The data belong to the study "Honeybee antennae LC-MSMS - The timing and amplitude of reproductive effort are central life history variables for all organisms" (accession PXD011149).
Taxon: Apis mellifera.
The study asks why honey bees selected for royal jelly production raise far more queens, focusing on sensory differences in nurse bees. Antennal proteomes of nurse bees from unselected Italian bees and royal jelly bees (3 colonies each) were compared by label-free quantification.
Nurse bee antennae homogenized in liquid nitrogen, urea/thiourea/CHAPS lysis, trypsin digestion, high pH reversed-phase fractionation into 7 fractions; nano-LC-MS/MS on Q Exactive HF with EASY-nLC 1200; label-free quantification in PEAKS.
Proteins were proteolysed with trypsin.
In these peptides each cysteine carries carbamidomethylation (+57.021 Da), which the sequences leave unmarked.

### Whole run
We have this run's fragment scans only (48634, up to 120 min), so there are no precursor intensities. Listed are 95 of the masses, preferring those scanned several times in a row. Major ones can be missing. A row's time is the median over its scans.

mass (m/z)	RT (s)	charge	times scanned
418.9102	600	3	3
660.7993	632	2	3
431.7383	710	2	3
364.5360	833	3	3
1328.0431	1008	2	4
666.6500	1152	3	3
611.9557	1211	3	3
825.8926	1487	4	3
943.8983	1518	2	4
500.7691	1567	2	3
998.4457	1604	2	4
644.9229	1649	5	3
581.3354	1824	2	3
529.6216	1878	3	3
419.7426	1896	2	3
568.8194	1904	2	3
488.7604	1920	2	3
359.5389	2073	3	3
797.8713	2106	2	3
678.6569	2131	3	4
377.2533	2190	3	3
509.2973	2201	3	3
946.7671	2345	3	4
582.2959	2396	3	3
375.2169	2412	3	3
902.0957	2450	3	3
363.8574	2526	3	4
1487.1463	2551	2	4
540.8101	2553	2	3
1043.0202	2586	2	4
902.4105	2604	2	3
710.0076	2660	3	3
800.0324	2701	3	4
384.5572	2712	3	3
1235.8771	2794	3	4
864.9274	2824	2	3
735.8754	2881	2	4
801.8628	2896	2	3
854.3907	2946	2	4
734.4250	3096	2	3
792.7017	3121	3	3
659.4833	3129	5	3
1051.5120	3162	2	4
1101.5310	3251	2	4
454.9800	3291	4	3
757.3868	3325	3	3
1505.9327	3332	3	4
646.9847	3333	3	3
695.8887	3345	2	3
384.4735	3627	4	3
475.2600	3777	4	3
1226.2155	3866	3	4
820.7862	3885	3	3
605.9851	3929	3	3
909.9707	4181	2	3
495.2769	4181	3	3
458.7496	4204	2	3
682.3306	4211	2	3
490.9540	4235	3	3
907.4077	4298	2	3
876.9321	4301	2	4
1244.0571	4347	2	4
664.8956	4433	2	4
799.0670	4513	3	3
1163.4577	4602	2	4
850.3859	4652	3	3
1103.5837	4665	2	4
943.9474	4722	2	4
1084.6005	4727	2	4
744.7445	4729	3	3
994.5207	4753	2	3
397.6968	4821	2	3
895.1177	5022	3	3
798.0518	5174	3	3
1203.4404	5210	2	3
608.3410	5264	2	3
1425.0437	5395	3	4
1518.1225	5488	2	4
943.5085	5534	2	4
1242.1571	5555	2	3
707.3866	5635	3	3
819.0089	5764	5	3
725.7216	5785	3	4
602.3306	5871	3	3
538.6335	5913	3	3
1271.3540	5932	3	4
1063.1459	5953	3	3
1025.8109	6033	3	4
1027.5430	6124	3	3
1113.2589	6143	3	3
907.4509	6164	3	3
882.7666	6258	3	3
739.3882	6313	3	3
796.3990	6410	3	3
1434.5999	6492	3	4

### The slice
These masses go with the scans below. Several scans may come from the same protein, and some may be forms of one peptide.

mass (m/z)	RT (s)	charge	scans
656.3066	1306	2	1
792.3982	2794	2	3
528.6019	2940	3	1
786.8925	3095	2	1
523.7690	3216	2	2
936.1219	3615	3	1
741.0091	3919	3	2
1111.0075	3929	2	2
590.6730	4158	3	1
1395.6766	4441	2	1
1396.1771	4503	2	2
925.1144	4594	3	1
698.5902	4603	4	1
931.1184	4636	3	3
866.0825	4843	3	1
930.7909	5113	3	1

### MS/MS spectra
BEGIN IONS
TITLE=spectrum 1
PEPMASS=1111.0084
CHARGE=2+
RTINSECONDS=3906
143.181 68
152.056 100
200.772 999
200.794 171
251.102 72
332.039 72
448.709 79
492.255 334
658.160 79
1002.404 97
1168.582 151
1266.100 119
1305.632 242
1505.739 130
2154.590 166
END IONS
Top candidate: DYSGFFAQHALNNTYPGYR (60%)
Protein: Transcription initiation factor TFIID subunit 12 isoform X1 (725594, A0A7M7IH39), if the peptide is right
Assigned peaks:
m/z 492.255: y4
m/z 1305.632: y11
m/z 1168.582: y10
m/z 251.102: a2

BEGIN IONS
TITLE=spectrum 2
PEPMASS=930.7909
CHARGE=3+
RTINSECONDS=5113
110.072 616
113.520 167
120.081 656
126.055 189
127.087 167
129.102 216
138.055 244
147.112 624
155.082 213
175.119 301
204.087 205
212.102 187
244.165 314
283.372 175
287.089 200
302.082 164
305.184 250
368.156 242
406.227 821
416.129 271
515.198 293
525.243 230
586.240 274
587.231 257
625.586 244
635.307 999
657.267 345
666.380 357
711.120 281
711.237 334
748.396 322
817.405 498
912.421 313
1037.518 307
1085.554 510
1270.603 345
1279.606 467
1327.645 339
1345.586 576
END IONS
Top candidate: HTEPGILSMANAGPNTNGSQFFITSAK (90%)
Protein: Peptidyl-prolyl cis-trans isomerase (409890, A0A7M7R6M6)
Assigned peaks:
m/z 635.307: b6
m/z 406.227: y4
m/z 120.081: imm F
m/z 147.112: y1
m/z 110.072: imm H
m/z 1085.554: y10
m/z 817.405: b8-H2O
m/z 1279.606: b13
m/z 666.380: y6
m/z 748.396: b7
m/z 1037.518: b10
m/z 305.184: y3
m/z 368.156: b3
m/z 129.102: y1-H2O
m/z 155.082: internal PG
m/z 212.102: internal PN
m/z 127.087: internal PG-CO

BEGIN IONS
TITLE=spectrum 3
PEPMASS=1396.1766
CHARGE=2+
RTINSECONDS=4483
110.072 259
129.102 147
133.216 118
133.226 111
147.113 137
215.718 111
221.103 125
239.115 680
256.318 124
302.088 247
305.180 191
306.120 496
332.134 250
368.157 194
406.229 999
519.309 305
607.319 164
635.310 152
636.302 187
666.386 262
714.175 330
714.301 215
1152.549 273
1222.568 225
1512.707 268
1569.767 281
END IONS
Relative to scan 2, this peptide measures about 0.99 Da heavier. The peaks in common include scan 2's b3, b6, y1, y3, y4 and y6.
Top candidate: HTEPGILSMANAGPNTN[+0.9840]GSQFFITSAK (60%) / HTEPGILSMANAGPN[+0.9840]TNGSQFFITSAK (15%) / HTEPGILSMANAGPNTNGSQFFITSAK with an M+1 precursor (5%)
Either deamidation, or the instrument picked a heavier isotope.
Protein: Peptidyl-prolyl cis-trans isomerase (409890, A0A7M7R6M6)
Assigned peaks for the leading candidate:
m/z 406.229: y4
m/z 239.115: b2
m/z 519.309: y5
m/z 1569.767: y15
m/z 1512.707: y14
m/z 666.386: y6
m/z 110.072: imm H
m/z 1222.568: b12
m/z 368.157: b3
m/z 305.180: y3
m/z 607.319: a6
m/z 635.310: b6
m/z 129.102: y1-H2O
m/z 147.113: y1
m/z 221.103: b2-H2O

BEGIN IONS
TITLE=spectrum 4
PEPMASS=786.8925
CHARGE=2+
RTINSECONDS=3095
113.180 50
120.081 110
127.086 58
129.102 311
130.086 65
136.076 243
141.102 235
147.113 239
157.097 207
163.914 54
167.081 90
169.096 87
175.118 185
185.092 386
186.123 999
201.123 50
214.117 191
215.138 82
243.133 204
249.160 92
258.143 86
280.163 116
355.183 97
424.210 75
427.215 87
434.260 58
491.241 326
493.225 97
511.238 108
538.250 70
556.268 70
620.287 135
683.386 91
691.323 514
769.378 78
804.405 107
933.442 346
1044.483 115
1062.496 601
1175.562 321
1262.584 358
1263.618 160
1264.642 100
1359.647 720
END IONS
Top candidate: NVPSIEELAENTEK (99%)
Protein: 60 kDa SS-A/Ro ribonucleoprotein (724212, A0A7M7G6Z8)
Assigned peaks:
m/z 186.123: a2
m/z 1359.647: y12
m/z 1062.496: y9
m/z 691.323: y6
m/z 185.092: internal PS
m/z 1262.584: y11
m/z 933.442: y8
m/z 491.241: y4
m/z 1175.562: y10
m/z 129.102: y1-H2O
m/z 147.113: y1
m/z 157.097: internal PS-CO
m/z 243.133: internal IE
m/z 214.117: b2
m/z 620.287: y5
m/z 1044.483: y9-H2O
m/z 804.405: y7
m/z 167.081: internal PS-H2O
m/z 427.215: internal PSIE
m/z 258.143: y2-H2O
m/z 215.138: internal IE-CO
m/z 769.378: b7
m/z 130.086: y1-NH3
m/z 201.123: internal SI

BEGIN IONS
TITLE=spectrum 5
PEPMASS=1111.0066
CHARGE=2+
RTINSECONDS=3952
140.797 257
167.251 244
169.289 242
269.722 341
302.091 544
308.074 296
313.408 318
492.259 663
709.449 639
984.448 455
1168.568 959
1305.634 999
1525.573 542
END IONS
Top candidate: DYSGFFAQHALNNTYPGYR (60%)
Protein: Transcription initiation factor TFIID subunit 12 isoform X1 (725594, A0A7M7IH39), if the peptide is right
Assigned peaks:
m/z 1305.634: y11
m/z 1168.568: y10
m/z 492.259: y4
m/z 984.448: y8

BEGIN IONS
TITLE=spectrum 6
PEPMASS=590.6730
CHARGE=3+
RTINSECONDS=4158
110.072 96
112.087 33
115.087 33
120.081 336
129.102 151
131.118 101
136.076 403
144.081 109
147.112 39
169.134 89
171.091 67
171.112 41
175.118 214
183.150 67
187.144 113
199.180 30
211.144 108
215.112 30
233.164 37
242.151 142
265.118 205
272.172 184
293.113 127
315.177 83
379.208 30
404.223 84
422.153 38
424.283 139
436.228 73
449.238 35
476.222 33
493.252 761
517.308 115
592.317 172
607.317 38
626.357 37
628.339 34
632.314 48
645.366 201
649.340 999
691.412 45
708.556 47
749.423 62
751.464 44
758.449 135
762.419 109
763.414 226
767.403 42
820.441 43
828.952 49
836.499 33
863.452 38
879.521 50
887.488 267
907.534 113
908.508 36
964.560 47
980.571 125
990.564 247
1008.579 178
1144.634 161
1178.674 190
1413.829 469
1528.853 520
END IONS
Top candidate: LQDLRPLATLGVGGFGR (99%)
Protein: cGMP-dependent protein kinase (406092, A0A8U0Z5D1)
Assigned peaks:
m/z 649.340: y7
m/z 493.252: y5
m/z 1528.853: y15
m/z 1413.829: y14
m/z 120.081: imm F
m/z 990.564: b9-H2O
m/z 175.118: y1
m/z 1178.674: b11
m/z 1008.579: b9
m/z 592.317: y6
m/z 1144.634: y12
m/z 242.151: b2
m/z 907.534: b8
m/z 762.419: y8
m/z 211.144: internal PL
m/z 436.228: y4
m/z 183.150: internal PL-CO
m/z 828.952: y16++
m/z 632.314: y7-NH3
m/z 820.441: y16-NH3++
m/z 171.112: internal LG
m/z 626.357: b5
m/z 112.087: imm R-NH3
m/z 476.222: y5-NH3
m/z 836.499: b7
m/z 215.112: y2-NH3
m/z 379.208: y3

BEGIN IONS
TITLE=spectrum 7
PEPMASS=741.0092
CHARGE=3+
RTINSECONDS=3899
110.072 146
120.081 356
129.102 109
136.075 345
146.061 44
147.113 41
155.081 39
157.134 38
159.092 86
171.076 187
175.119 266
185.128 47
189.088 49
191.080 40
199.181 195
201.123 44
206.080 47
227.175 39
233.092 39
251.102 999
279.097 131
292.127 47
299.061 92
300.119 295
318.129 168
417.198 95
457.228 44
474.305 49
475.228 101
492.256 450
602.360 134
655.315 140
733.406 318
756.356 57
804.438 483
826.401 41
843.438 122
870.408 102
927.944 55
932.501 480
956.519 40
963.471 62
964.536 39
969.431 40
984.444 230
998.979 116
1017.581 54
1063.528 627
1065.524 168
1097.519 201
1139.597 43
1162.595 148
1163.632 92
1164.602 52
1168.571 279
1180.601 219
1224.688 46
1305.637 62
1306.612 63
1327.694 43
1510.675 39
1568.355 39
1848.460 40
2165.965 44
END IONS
Top candidate: DYSGFFAQHALNNTYPGYR (99%)
Protein: Transcription initiation factor TFIID subunit 12 isoform X1 (725594, A0A7M7IH39)
Assigned peaks:
m/z 251.102: a2
m/z 492.256: y4
m/z 120.081: imm F
m/z 136.075: imm Y
m/z 1168.571: y10
m/z 175.119: y1
m/z 984.444: y8
m/z 1097.519: y9
m/z 110.072: imm H
m/z 655.315: y5
m/z 279.097: b2
m/z 870.408: y7
m/z 475.228: y4-NH3
m/z 1305.637: y11
m/z 756.356: y6
m/z 292.127: internal SGF
m/z 185.128: internal AL
m/z 826.401: y14++
m/z 155.081: internal PG
m/z 157.134: internal AL-CO

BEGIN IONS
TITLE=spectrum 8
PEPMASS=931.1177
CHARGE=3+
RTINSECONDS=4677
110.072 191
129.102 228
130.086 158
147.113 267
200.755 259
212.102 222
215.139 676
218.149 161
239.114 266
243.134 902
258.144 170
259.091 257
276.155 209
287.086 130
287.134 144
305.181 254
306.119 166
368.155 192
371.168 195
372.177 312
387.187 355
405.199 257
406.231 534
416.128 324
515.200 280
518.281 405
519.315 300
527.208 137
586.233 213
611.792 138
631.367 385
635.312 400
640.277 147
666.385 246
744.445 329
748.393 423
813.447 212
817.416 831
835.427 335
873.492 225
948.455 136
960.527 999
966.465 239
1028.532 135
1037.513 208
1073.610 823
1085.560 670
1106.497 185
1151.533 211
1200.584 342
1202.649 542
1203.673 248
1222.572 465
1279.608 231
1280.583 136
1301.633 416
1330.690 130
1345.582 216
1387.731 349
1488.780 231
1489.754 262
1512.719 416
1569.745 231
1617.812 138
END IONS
Relative to scan 2, this peptide measures about 0.98 Da heavier. Recurring here: that scan's b7, b10, b13, y1, y3, y4, y6 and y10.
Top candidate: HTEPGILSMANAGPNTN[+0.9840]GSQFFITSAK (99%)
Protein: Peptidyl-prolyl cis-trans isomerase (409890, A0A7M7R6M6)
Assigned peaks:
m/z 817.416: b8-H2O
m/z 215.139: internal IT
m/z 1085.560: y10
m/z 406.231: y4
m/z 1222.572: b12
m/z 748.393: b7
m/z 1301.633: y12
m/z 1512.719: y14
m/z 635.312: b6
m/z 1200.584: y11
m/z 835.427: b8
m/z 519.315: y5
m/z 147.113: y1
m/z 239.114: b2
m/z 305.181: y3
m/z 666.385: y6
m/z 966.465: b9
m/z 1279.608: b13
m/z 1569.745: y15
m/z 129.102: y1-H2O
m/z 212.102: internal PN
m/z 813.447: y7
m/z 1151.533: b11
m/z 1037.513: b10
m/z 368.155: b3
m/z 110.072: imm H
m/z 218.149: y2
m/z 130.086: y1-NH3
m/z 611.792: b12++
m/z 948.455: b9-H2O
m/z 1028.532: y9

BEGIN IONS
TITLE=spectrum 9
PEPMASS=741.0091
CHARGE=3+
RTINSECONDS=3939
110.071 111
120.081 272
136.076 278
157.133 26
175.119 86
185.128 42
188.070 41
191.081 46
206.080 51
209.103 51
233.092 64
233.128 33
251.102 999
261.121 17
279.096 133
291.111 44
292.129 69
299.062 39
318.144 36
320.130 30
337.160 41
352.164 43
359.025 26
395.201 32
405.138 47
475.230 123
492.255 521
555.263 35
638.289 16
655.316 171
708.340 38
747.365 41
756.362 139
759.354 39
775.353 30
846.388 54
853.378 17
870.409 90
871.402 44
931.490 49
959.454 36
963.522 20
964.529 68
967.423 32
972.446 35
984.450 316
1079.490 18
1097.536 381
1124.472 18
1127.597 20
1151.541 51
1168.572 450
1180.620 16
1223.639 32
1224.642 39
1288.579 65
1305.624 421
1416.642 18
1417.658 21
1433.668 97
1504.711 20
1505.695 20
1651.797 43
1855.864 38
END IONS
The same precursor as scan 7. The peaks in common include scan 7's y4, y5, y6, y7, y8, y9, y10 and y11.
Top candidate: DYSGFFAQHALNNTYPGYR (99%)
Protein: Transcription initiation factor TFIID subunit 12 isoform X1 (725594, A0A7M7IH39)
Assigned peaks:
m/z 251.102: a2
m/z 492.255: y4
m/z 1168.572: y10
m/z 1305.624: y11
m/z 1097.536: y9
m/z 984.450: y8
m/z 136.076: imm Y
m/z 120.081: imm F
m/z 655.316: y5
m/z 756.362: y6
m/z 279.096: b2
m/z 475.230: y4-NH3
m/z 110.071: imm H
m/z 1433.668: y12
m/z 870.409: y7
m/z 175.119: y1
m/z 292.129: internal SGF
m/z 1288.579: y11-NH3
m/z 209.103: internal HA
m/z 1151.541: y10-NH3
m/z 405.138: b4-H2O
m/z 352.164: internal GFF
m/z 1651.797: y14
m/z 185.128: internal AL
m/z 337.160: internal AQH
m/z 1855.864: y16
m/z 708.340: y12-H2O++
m/z 318.144: internal YPG
m/z 233.128: internal YP-CO
m/z 395.201: y3
m/z 967.423: y8-NH3
m/z 157.133: internal AL-CO
m/z 1504.711: y13
m/z 1416.642: y12-NH3
m/z 1124.472: b10
m/z 261.121: internal YP
m/z 853.378: y7-NH3
m/z 638.289: y5-NH3

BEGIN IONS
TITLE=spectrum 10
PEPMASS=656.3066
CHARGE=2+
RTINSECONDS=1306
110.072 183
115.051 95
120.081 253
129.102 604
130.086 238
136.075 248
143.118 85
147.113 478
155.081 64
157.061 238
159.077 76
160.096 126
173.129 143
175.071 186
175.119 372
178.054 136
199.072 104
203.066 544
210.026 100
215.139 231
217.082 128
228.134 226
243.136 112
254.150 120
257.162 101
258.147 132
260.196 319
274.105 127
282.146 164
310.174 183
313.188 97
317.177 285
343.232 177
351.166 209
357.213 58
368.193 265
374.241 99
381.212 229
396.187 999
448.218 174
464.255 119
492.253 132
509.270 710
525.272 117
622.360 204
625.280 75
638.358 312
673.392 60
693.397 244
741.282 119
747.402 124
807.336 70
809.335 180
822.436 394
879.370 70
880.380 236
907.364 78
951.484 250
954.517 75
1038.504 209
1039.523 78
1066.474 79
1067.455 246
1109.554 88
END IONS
Top candidate: SDASEEALQAYK (99%)
Protein: 60 kDa SS-A/Ro ribonucleoprotein (724212, A0A7M7G6Z8)
Assigned peaks:
m/z 509.270: y4
m/z 129.102: y1-H2O
m/z 203.066: b2
m/z 147.113: y1
m/z 822.436: y7
m/z 951.484: y8
m/z 136.075: imm Y
m/z 693.397: y6
m/z 130.086: y1-NH3
m/z 381.212: y3
m/z 1038.504: y9
m/z 622.360: y5
m/z 175.071: a2
m/z 310.174: y2
m/z 492.253: y4-NH3
m/z 274.105: b3
m/z 313.188: internal ALQ
m/z 1109.554: y10

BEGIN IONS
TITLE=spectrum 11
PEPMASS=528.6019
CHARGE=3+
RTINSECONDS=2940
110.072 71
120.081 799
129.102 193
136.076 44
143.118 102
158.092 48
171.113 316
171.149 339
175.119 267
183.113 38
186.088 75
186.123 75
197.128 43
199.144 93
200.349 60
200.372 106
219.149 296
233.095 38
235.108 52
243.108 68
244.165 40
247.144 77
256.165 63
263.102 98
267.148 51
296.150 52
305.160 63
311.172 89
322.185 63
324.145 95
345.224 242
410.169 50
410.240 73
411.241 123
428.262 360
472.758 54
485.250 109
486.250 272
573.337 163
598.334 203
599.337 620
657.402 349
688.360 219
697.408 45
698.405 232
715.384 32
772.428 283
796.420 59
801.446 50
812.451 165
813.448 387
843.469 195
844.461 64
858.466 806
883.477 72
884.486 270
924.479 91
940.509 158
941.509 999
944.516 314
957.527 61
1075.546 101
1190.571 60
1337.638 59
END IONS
Top candidate: VFFDMTADTKPVGR (99%)
Protein: Peptidyl-prolyl cis-trans isomerase (409890, A0A7M7R6M6)
Assigned peaks:
m/z 120.081: imm F
m/z 428.262: y4
m/z 657.402: y6
m/z 944.516: y9
m/z 219.149: a2
m/z 772.428: y7
m/z 175.119: y1
m/z 843.469: y8
m/z 411.241: y4-NH3
m/z 1075.546: y10
m/z 247.144: b2
m/z 1190.571: y11
m/z 1337.638: y12
m/z 472.758: y9++
m/z 410.169: internal FFD
m/z 158.092: y1-NH3

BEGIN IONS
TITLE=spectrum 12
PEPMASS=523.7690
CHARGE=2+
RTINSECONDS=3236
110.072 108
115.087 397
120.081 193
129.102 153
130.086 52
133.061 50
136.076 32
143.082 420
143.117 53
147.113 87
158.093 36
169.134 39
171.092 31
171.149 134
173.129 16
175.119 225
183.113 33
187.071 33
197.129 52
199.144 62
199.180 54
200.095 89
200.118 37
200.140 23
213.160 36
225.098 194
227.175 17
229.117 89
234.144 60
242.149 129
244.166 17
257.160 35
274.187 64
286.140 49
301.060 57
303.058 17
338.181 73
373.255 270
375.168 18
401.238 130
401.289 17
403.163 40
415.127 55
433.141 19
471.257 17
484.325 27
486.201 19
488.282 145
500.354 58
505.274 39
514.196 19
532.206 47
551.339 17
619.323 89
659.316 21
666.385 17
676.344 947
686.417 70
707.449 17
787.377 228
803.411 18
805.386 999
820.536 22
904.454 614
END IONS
Top candidate: [+43.0058]-VVEGMDVVR (90%)
Protein: Peptidyl-prolyl cis-trans isomerase (409890, A0A7M7R6M6)
Assigned peaks:
m/z 805.386: y7
m/z 676.344: y6
m/z 904.454: y8
m/z 143.082: b1
m/z 115.087: a1
m/z 373.255: y3
m/z 787.377: y7-H2O
m/z 175.119: y1
m/z 488.282: y4
m/z 171.149: internal VV-CO
m/z 242.149: b2
m/z 619.323: y5
m/z 229.117: internal VE
m/z 274.187: y2
m/z 199.144: internal VV
m/z 286.140: internal VEG
m/z 403.163: internal GMDV
m/z 158.093: y1-NH3
m/z 257.160: y2-NH3
m/z 187.071: internal EG
m/z 659.316: y6-NH3
m/z 433.141: internal EGMD
m/z 471.257: y4-NH3

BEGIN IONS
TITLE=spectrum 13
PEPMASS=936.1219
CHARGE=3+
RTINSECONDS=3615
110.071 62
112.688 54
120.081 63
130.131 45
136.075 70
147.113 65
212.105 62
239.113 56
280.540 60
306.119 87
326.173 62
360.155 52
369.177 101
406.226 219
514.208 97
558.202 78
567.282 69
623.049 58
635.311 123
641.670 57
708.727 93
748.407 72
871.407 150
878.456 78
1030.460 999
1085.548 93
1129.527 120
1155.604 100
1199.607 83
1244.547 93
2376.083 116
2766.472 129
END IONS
Compared with scan 2, the neutral mass is about 15.99 Da heavier. The peaks in common include scan 2's b6, b7, y1, y4 and y10.
Top candidate: HTEPGILSM[+15.9949]ANAGPNTNGSQFFITSAK (90%)
Protein: Peptidyl-prolyl cis-trans isomerase (409890, A0A7M7R6M6)
Assigned peaks:
m/z 406.226: y4
m/z 635.311: b6
m/z 1085.548: y10
m/z 1199.607: y11
m/z 748.407: b7
m/z 147.113: y1
m/z 120.081: imm F
m/z 110.071: imm H
m/z 239.113: b2

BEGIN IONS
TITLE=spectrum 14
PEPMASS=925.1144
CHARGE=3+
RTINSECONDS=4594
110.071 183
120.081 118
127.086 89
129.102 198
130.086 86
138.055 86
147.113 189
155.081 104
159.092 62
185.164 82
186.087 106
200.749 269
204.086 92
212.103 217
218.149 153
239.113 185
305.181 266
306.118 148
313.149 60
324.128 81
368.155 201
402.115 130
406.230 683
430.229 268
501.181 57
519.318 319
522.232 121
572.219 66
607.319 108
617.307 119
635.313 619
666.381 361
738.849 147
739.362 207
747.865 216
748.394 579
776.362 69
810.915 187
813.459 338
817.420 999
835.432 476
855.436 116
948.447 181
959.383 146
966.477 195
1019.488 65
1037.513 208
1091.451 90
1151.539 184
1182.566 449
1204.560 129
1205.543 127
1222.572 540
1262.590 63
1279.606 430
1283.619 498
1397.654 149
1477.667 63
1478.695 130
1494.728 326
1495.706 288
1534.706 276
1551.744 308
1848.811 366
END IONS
Top candidate: HTEPGILSMANAGPNTNGSQ[-17.0265]FFITSAK (45%) / HTEPGILSMANAGPNTN[-17.0265]GSQFFITSAK (25%)
The doubt is over which residue is modified.
Protein: Peptidyl-prolyl cis-trans isomerase (409890, A0A7M7R6M6), if the peptide is right
Assigned peaks for the leading candidate:
m/z 817.420: b8-H2O
m/z 406.230: y4
m/z 635.313: b6
m/z 748.394: b7
m/z 1222.572: b12
m/z 1283.619: y12
m/z 835.432: b8
m/z 1182.566: y11
m/z 1279.606: b13
m/z 666.381: y6
m/z 813.459: y7
m/z 1494.728: y14
m/z 519.318: y5
m/z 1551.744: y15
m/z 1534.706: y15-NH3
m/z 305.181: y3
m/z 212.103: internal PN
m/z 747.865: y14++
m/z 1037.513: b10
m/z 739.362: y14-NH3++
m/z 368.155: b3
m/z 129.102: y1-H2O
m/z 966.477: b9
m/z 147.113: y1
m/z 239.113: b2
m/z 1151.539: b11
m/z 110.071: imm H
m/z 948.447: b9-H2O
m/z 218.149: y2
m/z 1397.654: y13
m/z 738.849: y14-H2O++
m/z 1204.560: b12-H2O
m/z 1205.543: b12-NH3
m/z 522.232: b5
m/z 617.307: b6-H2O
m/z 120.081: imm F
m/z 607.319: a6
m/z 186.087: internal AN
m/z 155.081: internal PG
m/z 127.086: internal PG-CO
m/z 130.086: y1-NH3
m/z 776.362: y15++
m/z 1019.488: b10-H2O
m/z 1477.667: y14-NH3
m/z 1262.590: b13-NH3
m/z 313.149: internal PNT

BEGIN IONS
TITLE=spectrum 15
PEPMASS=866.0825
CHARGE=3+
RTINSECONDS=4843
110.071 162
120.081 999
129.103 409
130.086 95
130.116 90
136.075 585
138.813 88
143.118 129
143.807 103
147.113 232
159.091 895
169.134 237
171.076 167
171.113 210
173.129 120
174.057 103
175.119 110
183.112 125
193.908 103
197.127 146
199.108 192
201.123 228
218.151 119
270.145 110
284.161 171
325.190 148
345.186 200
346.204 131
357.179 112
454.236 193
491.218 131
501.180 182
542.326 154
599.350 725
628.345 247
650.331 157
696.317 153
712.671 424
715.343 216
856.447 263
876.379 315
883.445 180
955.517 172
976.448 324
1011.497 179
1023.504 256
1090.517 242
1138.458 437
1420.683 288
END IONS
Top candidate: VAWPPPPEDQDFDFVEQGPVQAK (90%)
Protein: Transcription initiation factor TFIID subunit 12 isoform X1 (725594, A0A7M7IH39)
Assigned peaks:
m/z 120.081: imm F
m/z 159.091: imm W
m/z 599.350: y6
m/z 129.103: y1-H2O
m/z 856.447: y8
m/z 147.113: y1
m/z 201.123: y2-NH3
m/z 171.113: b2
m/z 454.236: b4
m/z 955.517: y9
m/z 542.326: y5
m/z 346.204: y3
m/z 143.118: a2
m/z 218.151: y2
m/z 130.086: y1-NH3

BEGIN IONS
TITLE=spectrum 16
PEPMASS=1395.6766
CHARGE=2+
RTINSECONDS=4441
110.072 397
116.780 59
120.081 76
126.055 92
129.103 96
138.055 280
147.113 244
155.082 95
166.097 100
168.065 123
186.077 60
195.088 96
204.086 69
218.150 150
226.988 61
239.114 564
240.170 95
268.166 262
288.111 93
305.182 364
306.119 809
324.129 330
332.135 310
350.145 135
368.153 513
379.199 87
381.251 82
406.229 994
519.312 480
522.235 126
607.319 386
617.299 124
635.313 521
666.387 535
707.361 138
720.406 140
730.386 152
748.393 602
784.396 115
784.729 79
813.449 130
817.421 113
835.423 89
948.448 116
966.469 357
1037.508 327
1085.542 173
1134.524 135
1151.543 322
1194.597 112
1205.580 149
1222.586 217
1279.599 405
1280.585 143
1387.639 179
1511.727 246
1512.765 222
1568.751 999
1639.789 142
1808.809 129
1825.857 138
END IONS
Same neutral mass as scan 2, in a different charge state, but 11 min earlier. Shared peaks include scan 2's b7, b10, b13, y1, y3, y4, y6 and y10.
Top candidate: HTEPGILSMANAGPNTNGSQFFITSAK (99%)
Protein: Peptidyl-prolyl cis-trans isomerase (409890, A0A7M7R6M6)
Assigned peaks:
m/z 1568.751: y15
m/z 406.229: y4
m/z 748.393: b7
m/z 239.114: b2
m/z 666.387: y6
m/z 635.313: b6
m/z 368.153: b3
m/z 519.312: y5
m/z 1279.599: b13
m/z 110.072: imm H
m/z 607.319: a6
m/z 305.182: y3
m/z 966.469: b9
m/z 1037.508: b10
m/z 1151.543: b11
m/z 268.166: internal PGI
m/z 1511.727: y14
m/z 147.113: y1
m/z 1222.586: b12
m/z 1085.542: y10
m/z 730.386: b7-H2O
m/z 218.150: y2
m/z 1205.580: b12-NH3
m/z 1639.789: y16
m/z 720.406: a7
m/z 350.145: b3-H2O
m/z 1134.524: b11-NH3
m/z 813.449: y7
m/z 522.235: b5
m/z 617.299: b6-H2O
m/z 948.448: b9-H2O
m/z 817.421: b8-H2O
m/z 1194.597: a12
m/z 129.103: y1-H2O
m/z 155.082: internal PG
m/z 835.423: b8
m/z 381.251: internal PGIL
m/z 120.081: imm F

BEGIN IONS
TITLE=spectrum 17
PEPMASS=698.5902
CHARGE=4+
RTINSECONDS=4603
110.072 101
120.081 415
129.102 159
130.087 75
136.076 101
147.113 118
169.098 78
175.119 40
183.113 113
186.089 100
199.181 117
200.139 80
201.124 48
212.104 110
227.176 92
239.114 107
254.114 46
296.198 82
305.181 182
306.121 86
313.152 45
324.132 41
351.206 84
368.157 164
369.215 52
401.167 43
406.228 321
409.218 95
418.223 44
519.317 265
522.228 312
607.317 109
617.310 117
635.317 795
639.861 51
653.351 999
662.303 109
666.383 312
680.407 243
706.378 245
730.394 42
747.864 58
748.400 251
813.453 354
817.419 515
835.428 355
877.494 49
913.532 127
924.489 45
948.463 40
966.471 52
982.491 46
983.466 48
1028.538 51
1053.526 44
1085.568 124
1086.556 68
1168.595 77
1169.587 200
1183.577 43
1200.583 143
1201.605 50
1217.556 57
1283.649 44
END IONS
The same neutral mass as scan 8, at another charge. Recurring here: that scan's y3, y4, y5, y6, y7, y9, y10 and y11.
Top candidate: HTEPGILSMANAGPNTN[+0.9840]GSQFFITSAK (85%)
Protein: Peptidyl-prolyl cis-trans isomerase (409890, A0A7M7R6M6)
Assigned peaks:
m/z 635.317: b6
m/z 817.419: b8-H2O
m/z 120.081: imm F
m/z 835.428: b8
m/z 813.453: y7
m/z 406.228: y4
m/z 522.228: b5
m/z 666.383: y6
m/z 519.317: y5
m/z 748.400: b7
m/z 305.181: y3
m/z 368.157: b3
m/z 129.102: y1-H2O
m/z 1200.583: y11
m/z 1085.568: y10
m/z 147.113: y1
m/z 199.181: internal IL-CO
m/z 617.310: b6-H2O
m/z 212.104: internal PN
m/z 607.317: a6
m/z 239.114: b2
m/z 110.072: imm H
m/z 186.089: internal AN
m/z 409.218: b8-H2O++
m/z 227.176: internal IL
m/z 200.139: y2-H2O
m/z 130.087: y1-NH3
m/z 747.864: y14-H2O++
m/z 966.471: b9
m/z 1028.538: y9
m/z 201.124: y2-NH3
m/z 313.152: internal PNT
m/z 924.489: y8-NH3
m/z 1283.649: y12-H2O
m/z 418.223: b8++
m/z 1183.577: y11-NH3
m/z 730.394: b7-H2O
m/z 948.463: b9-H2O

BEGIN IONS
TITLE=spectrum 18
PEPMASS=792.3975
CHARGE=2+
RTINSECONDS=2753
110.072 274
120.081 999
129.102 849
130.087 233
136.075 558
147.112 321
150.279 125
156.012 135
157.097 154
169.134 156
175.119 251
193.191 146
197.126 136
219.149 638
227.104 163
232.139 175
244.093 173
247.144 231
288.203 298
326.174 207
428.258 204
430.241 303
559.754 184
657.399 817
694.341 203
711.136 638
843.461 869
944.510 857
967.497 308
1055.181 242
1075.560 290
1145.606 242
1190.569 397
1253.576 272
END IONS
Same neutral mass as scan 11, at another charge, but 3 min earlier. Recurring here: that scan's b2, y1, y4, y6, y8, y9, y10 and y11.
Top candidate: VFFDMTADTKPVGR (99%)
Protein: Peptidyl-prolyl cis-trans isomerase (409890, A0A7M7R6M6)
Assigned peaks:
m/z 120.081: imm F
m/z 843.461: y8
m/z 944.510: y9
m/z 129.102: internal VG-CO
m/z 657.399: y6
m/z 219.149: a2
m/z 1190.569: y11
m/z 1075.560: y10
m/z 1253.576: b11
m/z 175.119: y1
m/z 247.144: b2
m/z 428.258: y4
m/z 232.139: y2
m/z 169.134: internal PV-CO
m/z 157.097: internal VG
m/z 197.126: internal PV

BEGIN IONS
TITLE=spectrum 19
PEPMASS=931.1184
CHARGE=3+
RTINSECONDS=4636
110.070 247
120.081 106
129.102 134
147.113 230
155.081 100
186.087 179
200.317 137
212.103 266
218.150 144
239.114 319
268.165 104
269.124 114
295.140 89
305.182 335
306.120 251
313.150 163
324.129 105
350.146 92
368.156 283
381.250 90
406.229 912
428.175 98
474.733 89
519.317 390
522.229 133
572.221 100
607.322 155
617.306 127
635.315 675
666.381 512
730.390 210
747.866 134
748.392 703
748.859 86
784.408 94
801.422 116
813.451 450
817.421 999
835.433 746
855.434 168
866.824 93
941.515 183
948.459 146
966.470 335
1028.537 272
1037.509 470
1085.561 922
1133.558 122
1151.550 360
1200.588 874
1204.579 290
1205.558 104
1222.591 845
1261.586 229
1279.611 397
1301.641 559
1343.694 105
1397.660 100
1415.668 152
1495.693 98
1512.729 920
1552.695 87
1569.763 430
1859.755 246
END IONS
Same neutral mass as scan 17, at another charge. Recurring here: that scan's y3, y4, y5, y6, y7, y9, y10 and y11.
Top candidate: HTEPGILSMANAGPNTN[+0.9840]GSQFFITSAK (99%)
Protein: Peptidyl-prolyl cis-trans isomerase (409890, A0A7M7R6M6)
Assigned peaks:
m/z 817.421: b8-H2O
m/z 1085.561: y10
m/z 1512.729: y14
m/z 406.229: y4
m/z 1200.588: y11
m/z 1222.591: b12
m/z 835.433: b8
m/z 748.392: b7
m/z 635.315: b6
m/z 1301.641: y12
m/z 666.381: y6
m/z 1037.509: b10
m/z 813.451: y7
m/z 1569.763: y15
m/z 1279.611: b13
m/z 519.317: y5
m/z 1151.550: b11
m/z 966.470: b9
m/z 305.182: y3
m/z 239.114: b2
m/z 1204.579: b12-H2O
m/z 368.156: b3
m/z 1028.537: y9
m/z 212.103: internal PN
m/z 110.070: imm H
m/z 147.113: y1
m/z 1261.586: b13-H2O
m/z 730.390: b7-H2O
m/z 941.515: y8
m/z 186.087: internal AN
m/z 313.150: internal PNT
m/z 607.322: a6
m/z 1415.668: y13
m/z 948.459: b9-H2O
m/z 218.150: y2
m/z 129.102: y1-H2O
m/z 747.866: y14-H2O++
m/z 522.229: b5
m/z 617.306: b6-H2O
m/z 269.124: internal GPN
m/z 120.081: imm F
m/z 1205.558: b12-NH3
m/z 268.165: internal PGI
m/z 1397.660: y13-H2O
m/z 155.081: internal PG
m/z 428.175: internal PNTN[+0.9840]
m/z 1495.693: y14-NH3
m/z 350.146: b3-H2O
m/z 381.250: internal PGIL
m/z 295.140: internal PNT-H2O
m/z 474.733: b9-H2O++

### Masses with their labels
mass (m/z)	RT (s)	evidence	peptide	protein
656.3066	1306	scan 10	SDASEEALQAYK	60 kDa SS-A/Ro ribonucleoprotein (A0A7M7G6Z8)
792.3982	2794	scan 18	VFFDMTADTKPVGR	Peptidyl-prolyl cis-trans isomerase (A0A7M7R6M6)
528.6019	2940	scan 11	VFFDMTADTKPVGR	Peptidyl-prolyl cis-trans isomerase (A0A7M7R6M6)
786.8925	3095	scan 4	NVPSIEELAENTEK	60 kDa SS-A/Ro ribonucleoprotein (A0A7M7G6Z8)
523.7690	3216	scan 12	[+43.0058]-VVEGMDVVR	Peptidyl-prolyl cis-trans isomerase (A0A7M7R6M6)
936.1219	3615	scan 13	HTEPGILSM[+15.9949]ANAGPNTNGSQFFITSAK	Peptidyl-prolyl cis-trans isomerase (A0A7M7R6M6)
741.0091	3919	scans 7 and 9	DYSGFFAQHALNNTYPGYR	Transcription initiation factor TFIID subunit 12 isoform X1 (A0A7M7IH39)
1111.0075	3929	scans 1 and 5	DYSGFFAQHALNNTYPGYR (uncertain)	Transcription initiation factor TFIID subunit 12 isoform X1 (A0A7M7IH39), if the peptide is right
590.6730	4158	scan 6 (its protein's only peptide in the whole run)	LQDLRPLATLGVGGFGR	cGMP-dependent protein kinase (A0A8U0Z5D1) (rests on one peptide)
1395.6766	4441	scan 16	HTEPGILSMANAGPNTNGSQFFITSAK	Peptidyl-prolyl cis-trans isomerase (A0A7M7R6M6)
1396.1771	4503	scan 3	HTEPGILSMANAGPNTN[+0.9840]GSQFFITSAK (uncertain)	Peptidyl-prolyl cis-trans isomerase (A0A7M7R6M6)
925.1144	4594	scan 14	HTEPGILSMANAGPNTNGSQ[-17.0265]FFITSAK (only a guess)	Peptidyl-prolyl cis-trans isomerase (A0A7M7R6M6), if the peptide is right
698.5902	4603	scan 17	HTEPGILSMANAGPNTN[+0.9840]GSQFFITSAK	Peptidyl-prolyl cis-trans isomerase (A0A7M7R6M6)
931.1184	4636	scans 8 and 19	HTEPGILSMANAGPNTN[+0.9840]GSQFFITSAK	Peptidyl-prolyl cis-trans isomerase (A0A7M7R6M6)
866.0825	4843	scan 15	VAWPPPPEDQDFDFVEQGPVQAK	Transcription initiation factor TFIID subunit 12 isoform X1 (A0A7M7IH39)
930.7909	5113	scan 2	HTEPGILSMANAGPNTNGSQFFITSAK	Peptidyl-prolyl cis-trans isomerase (A0A7M7R6M6)

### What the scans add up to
- Scans 2, 3, 8, 11, 12, 13, 16, 17, 18 and 19: 3 peptides of Peptidyl-prolyl cis-trans isomerase (409890, A0A7M7R6M6). These scans cover residues 51-64, 137-163 and 177-185 of its 209 residues. Scan 14 may belong here too.
- Scans 4 and 10: 2 peptides of 60 kDa SS-A/Ro ribonucleoprotein (724212, A0A7M7G6Z8). These scans cover residues 42-55 and 483-494 of its 546 residues.
- Scans 7, 9 and 15: 2 peptides of Transcription initiation factor TFIID subunit 12 isoform X1 (725594, A0A7M7IH39). These scans cover residues 87-109 and 299-317 of its 331 residues. Scans 1 and 5 may belong here too.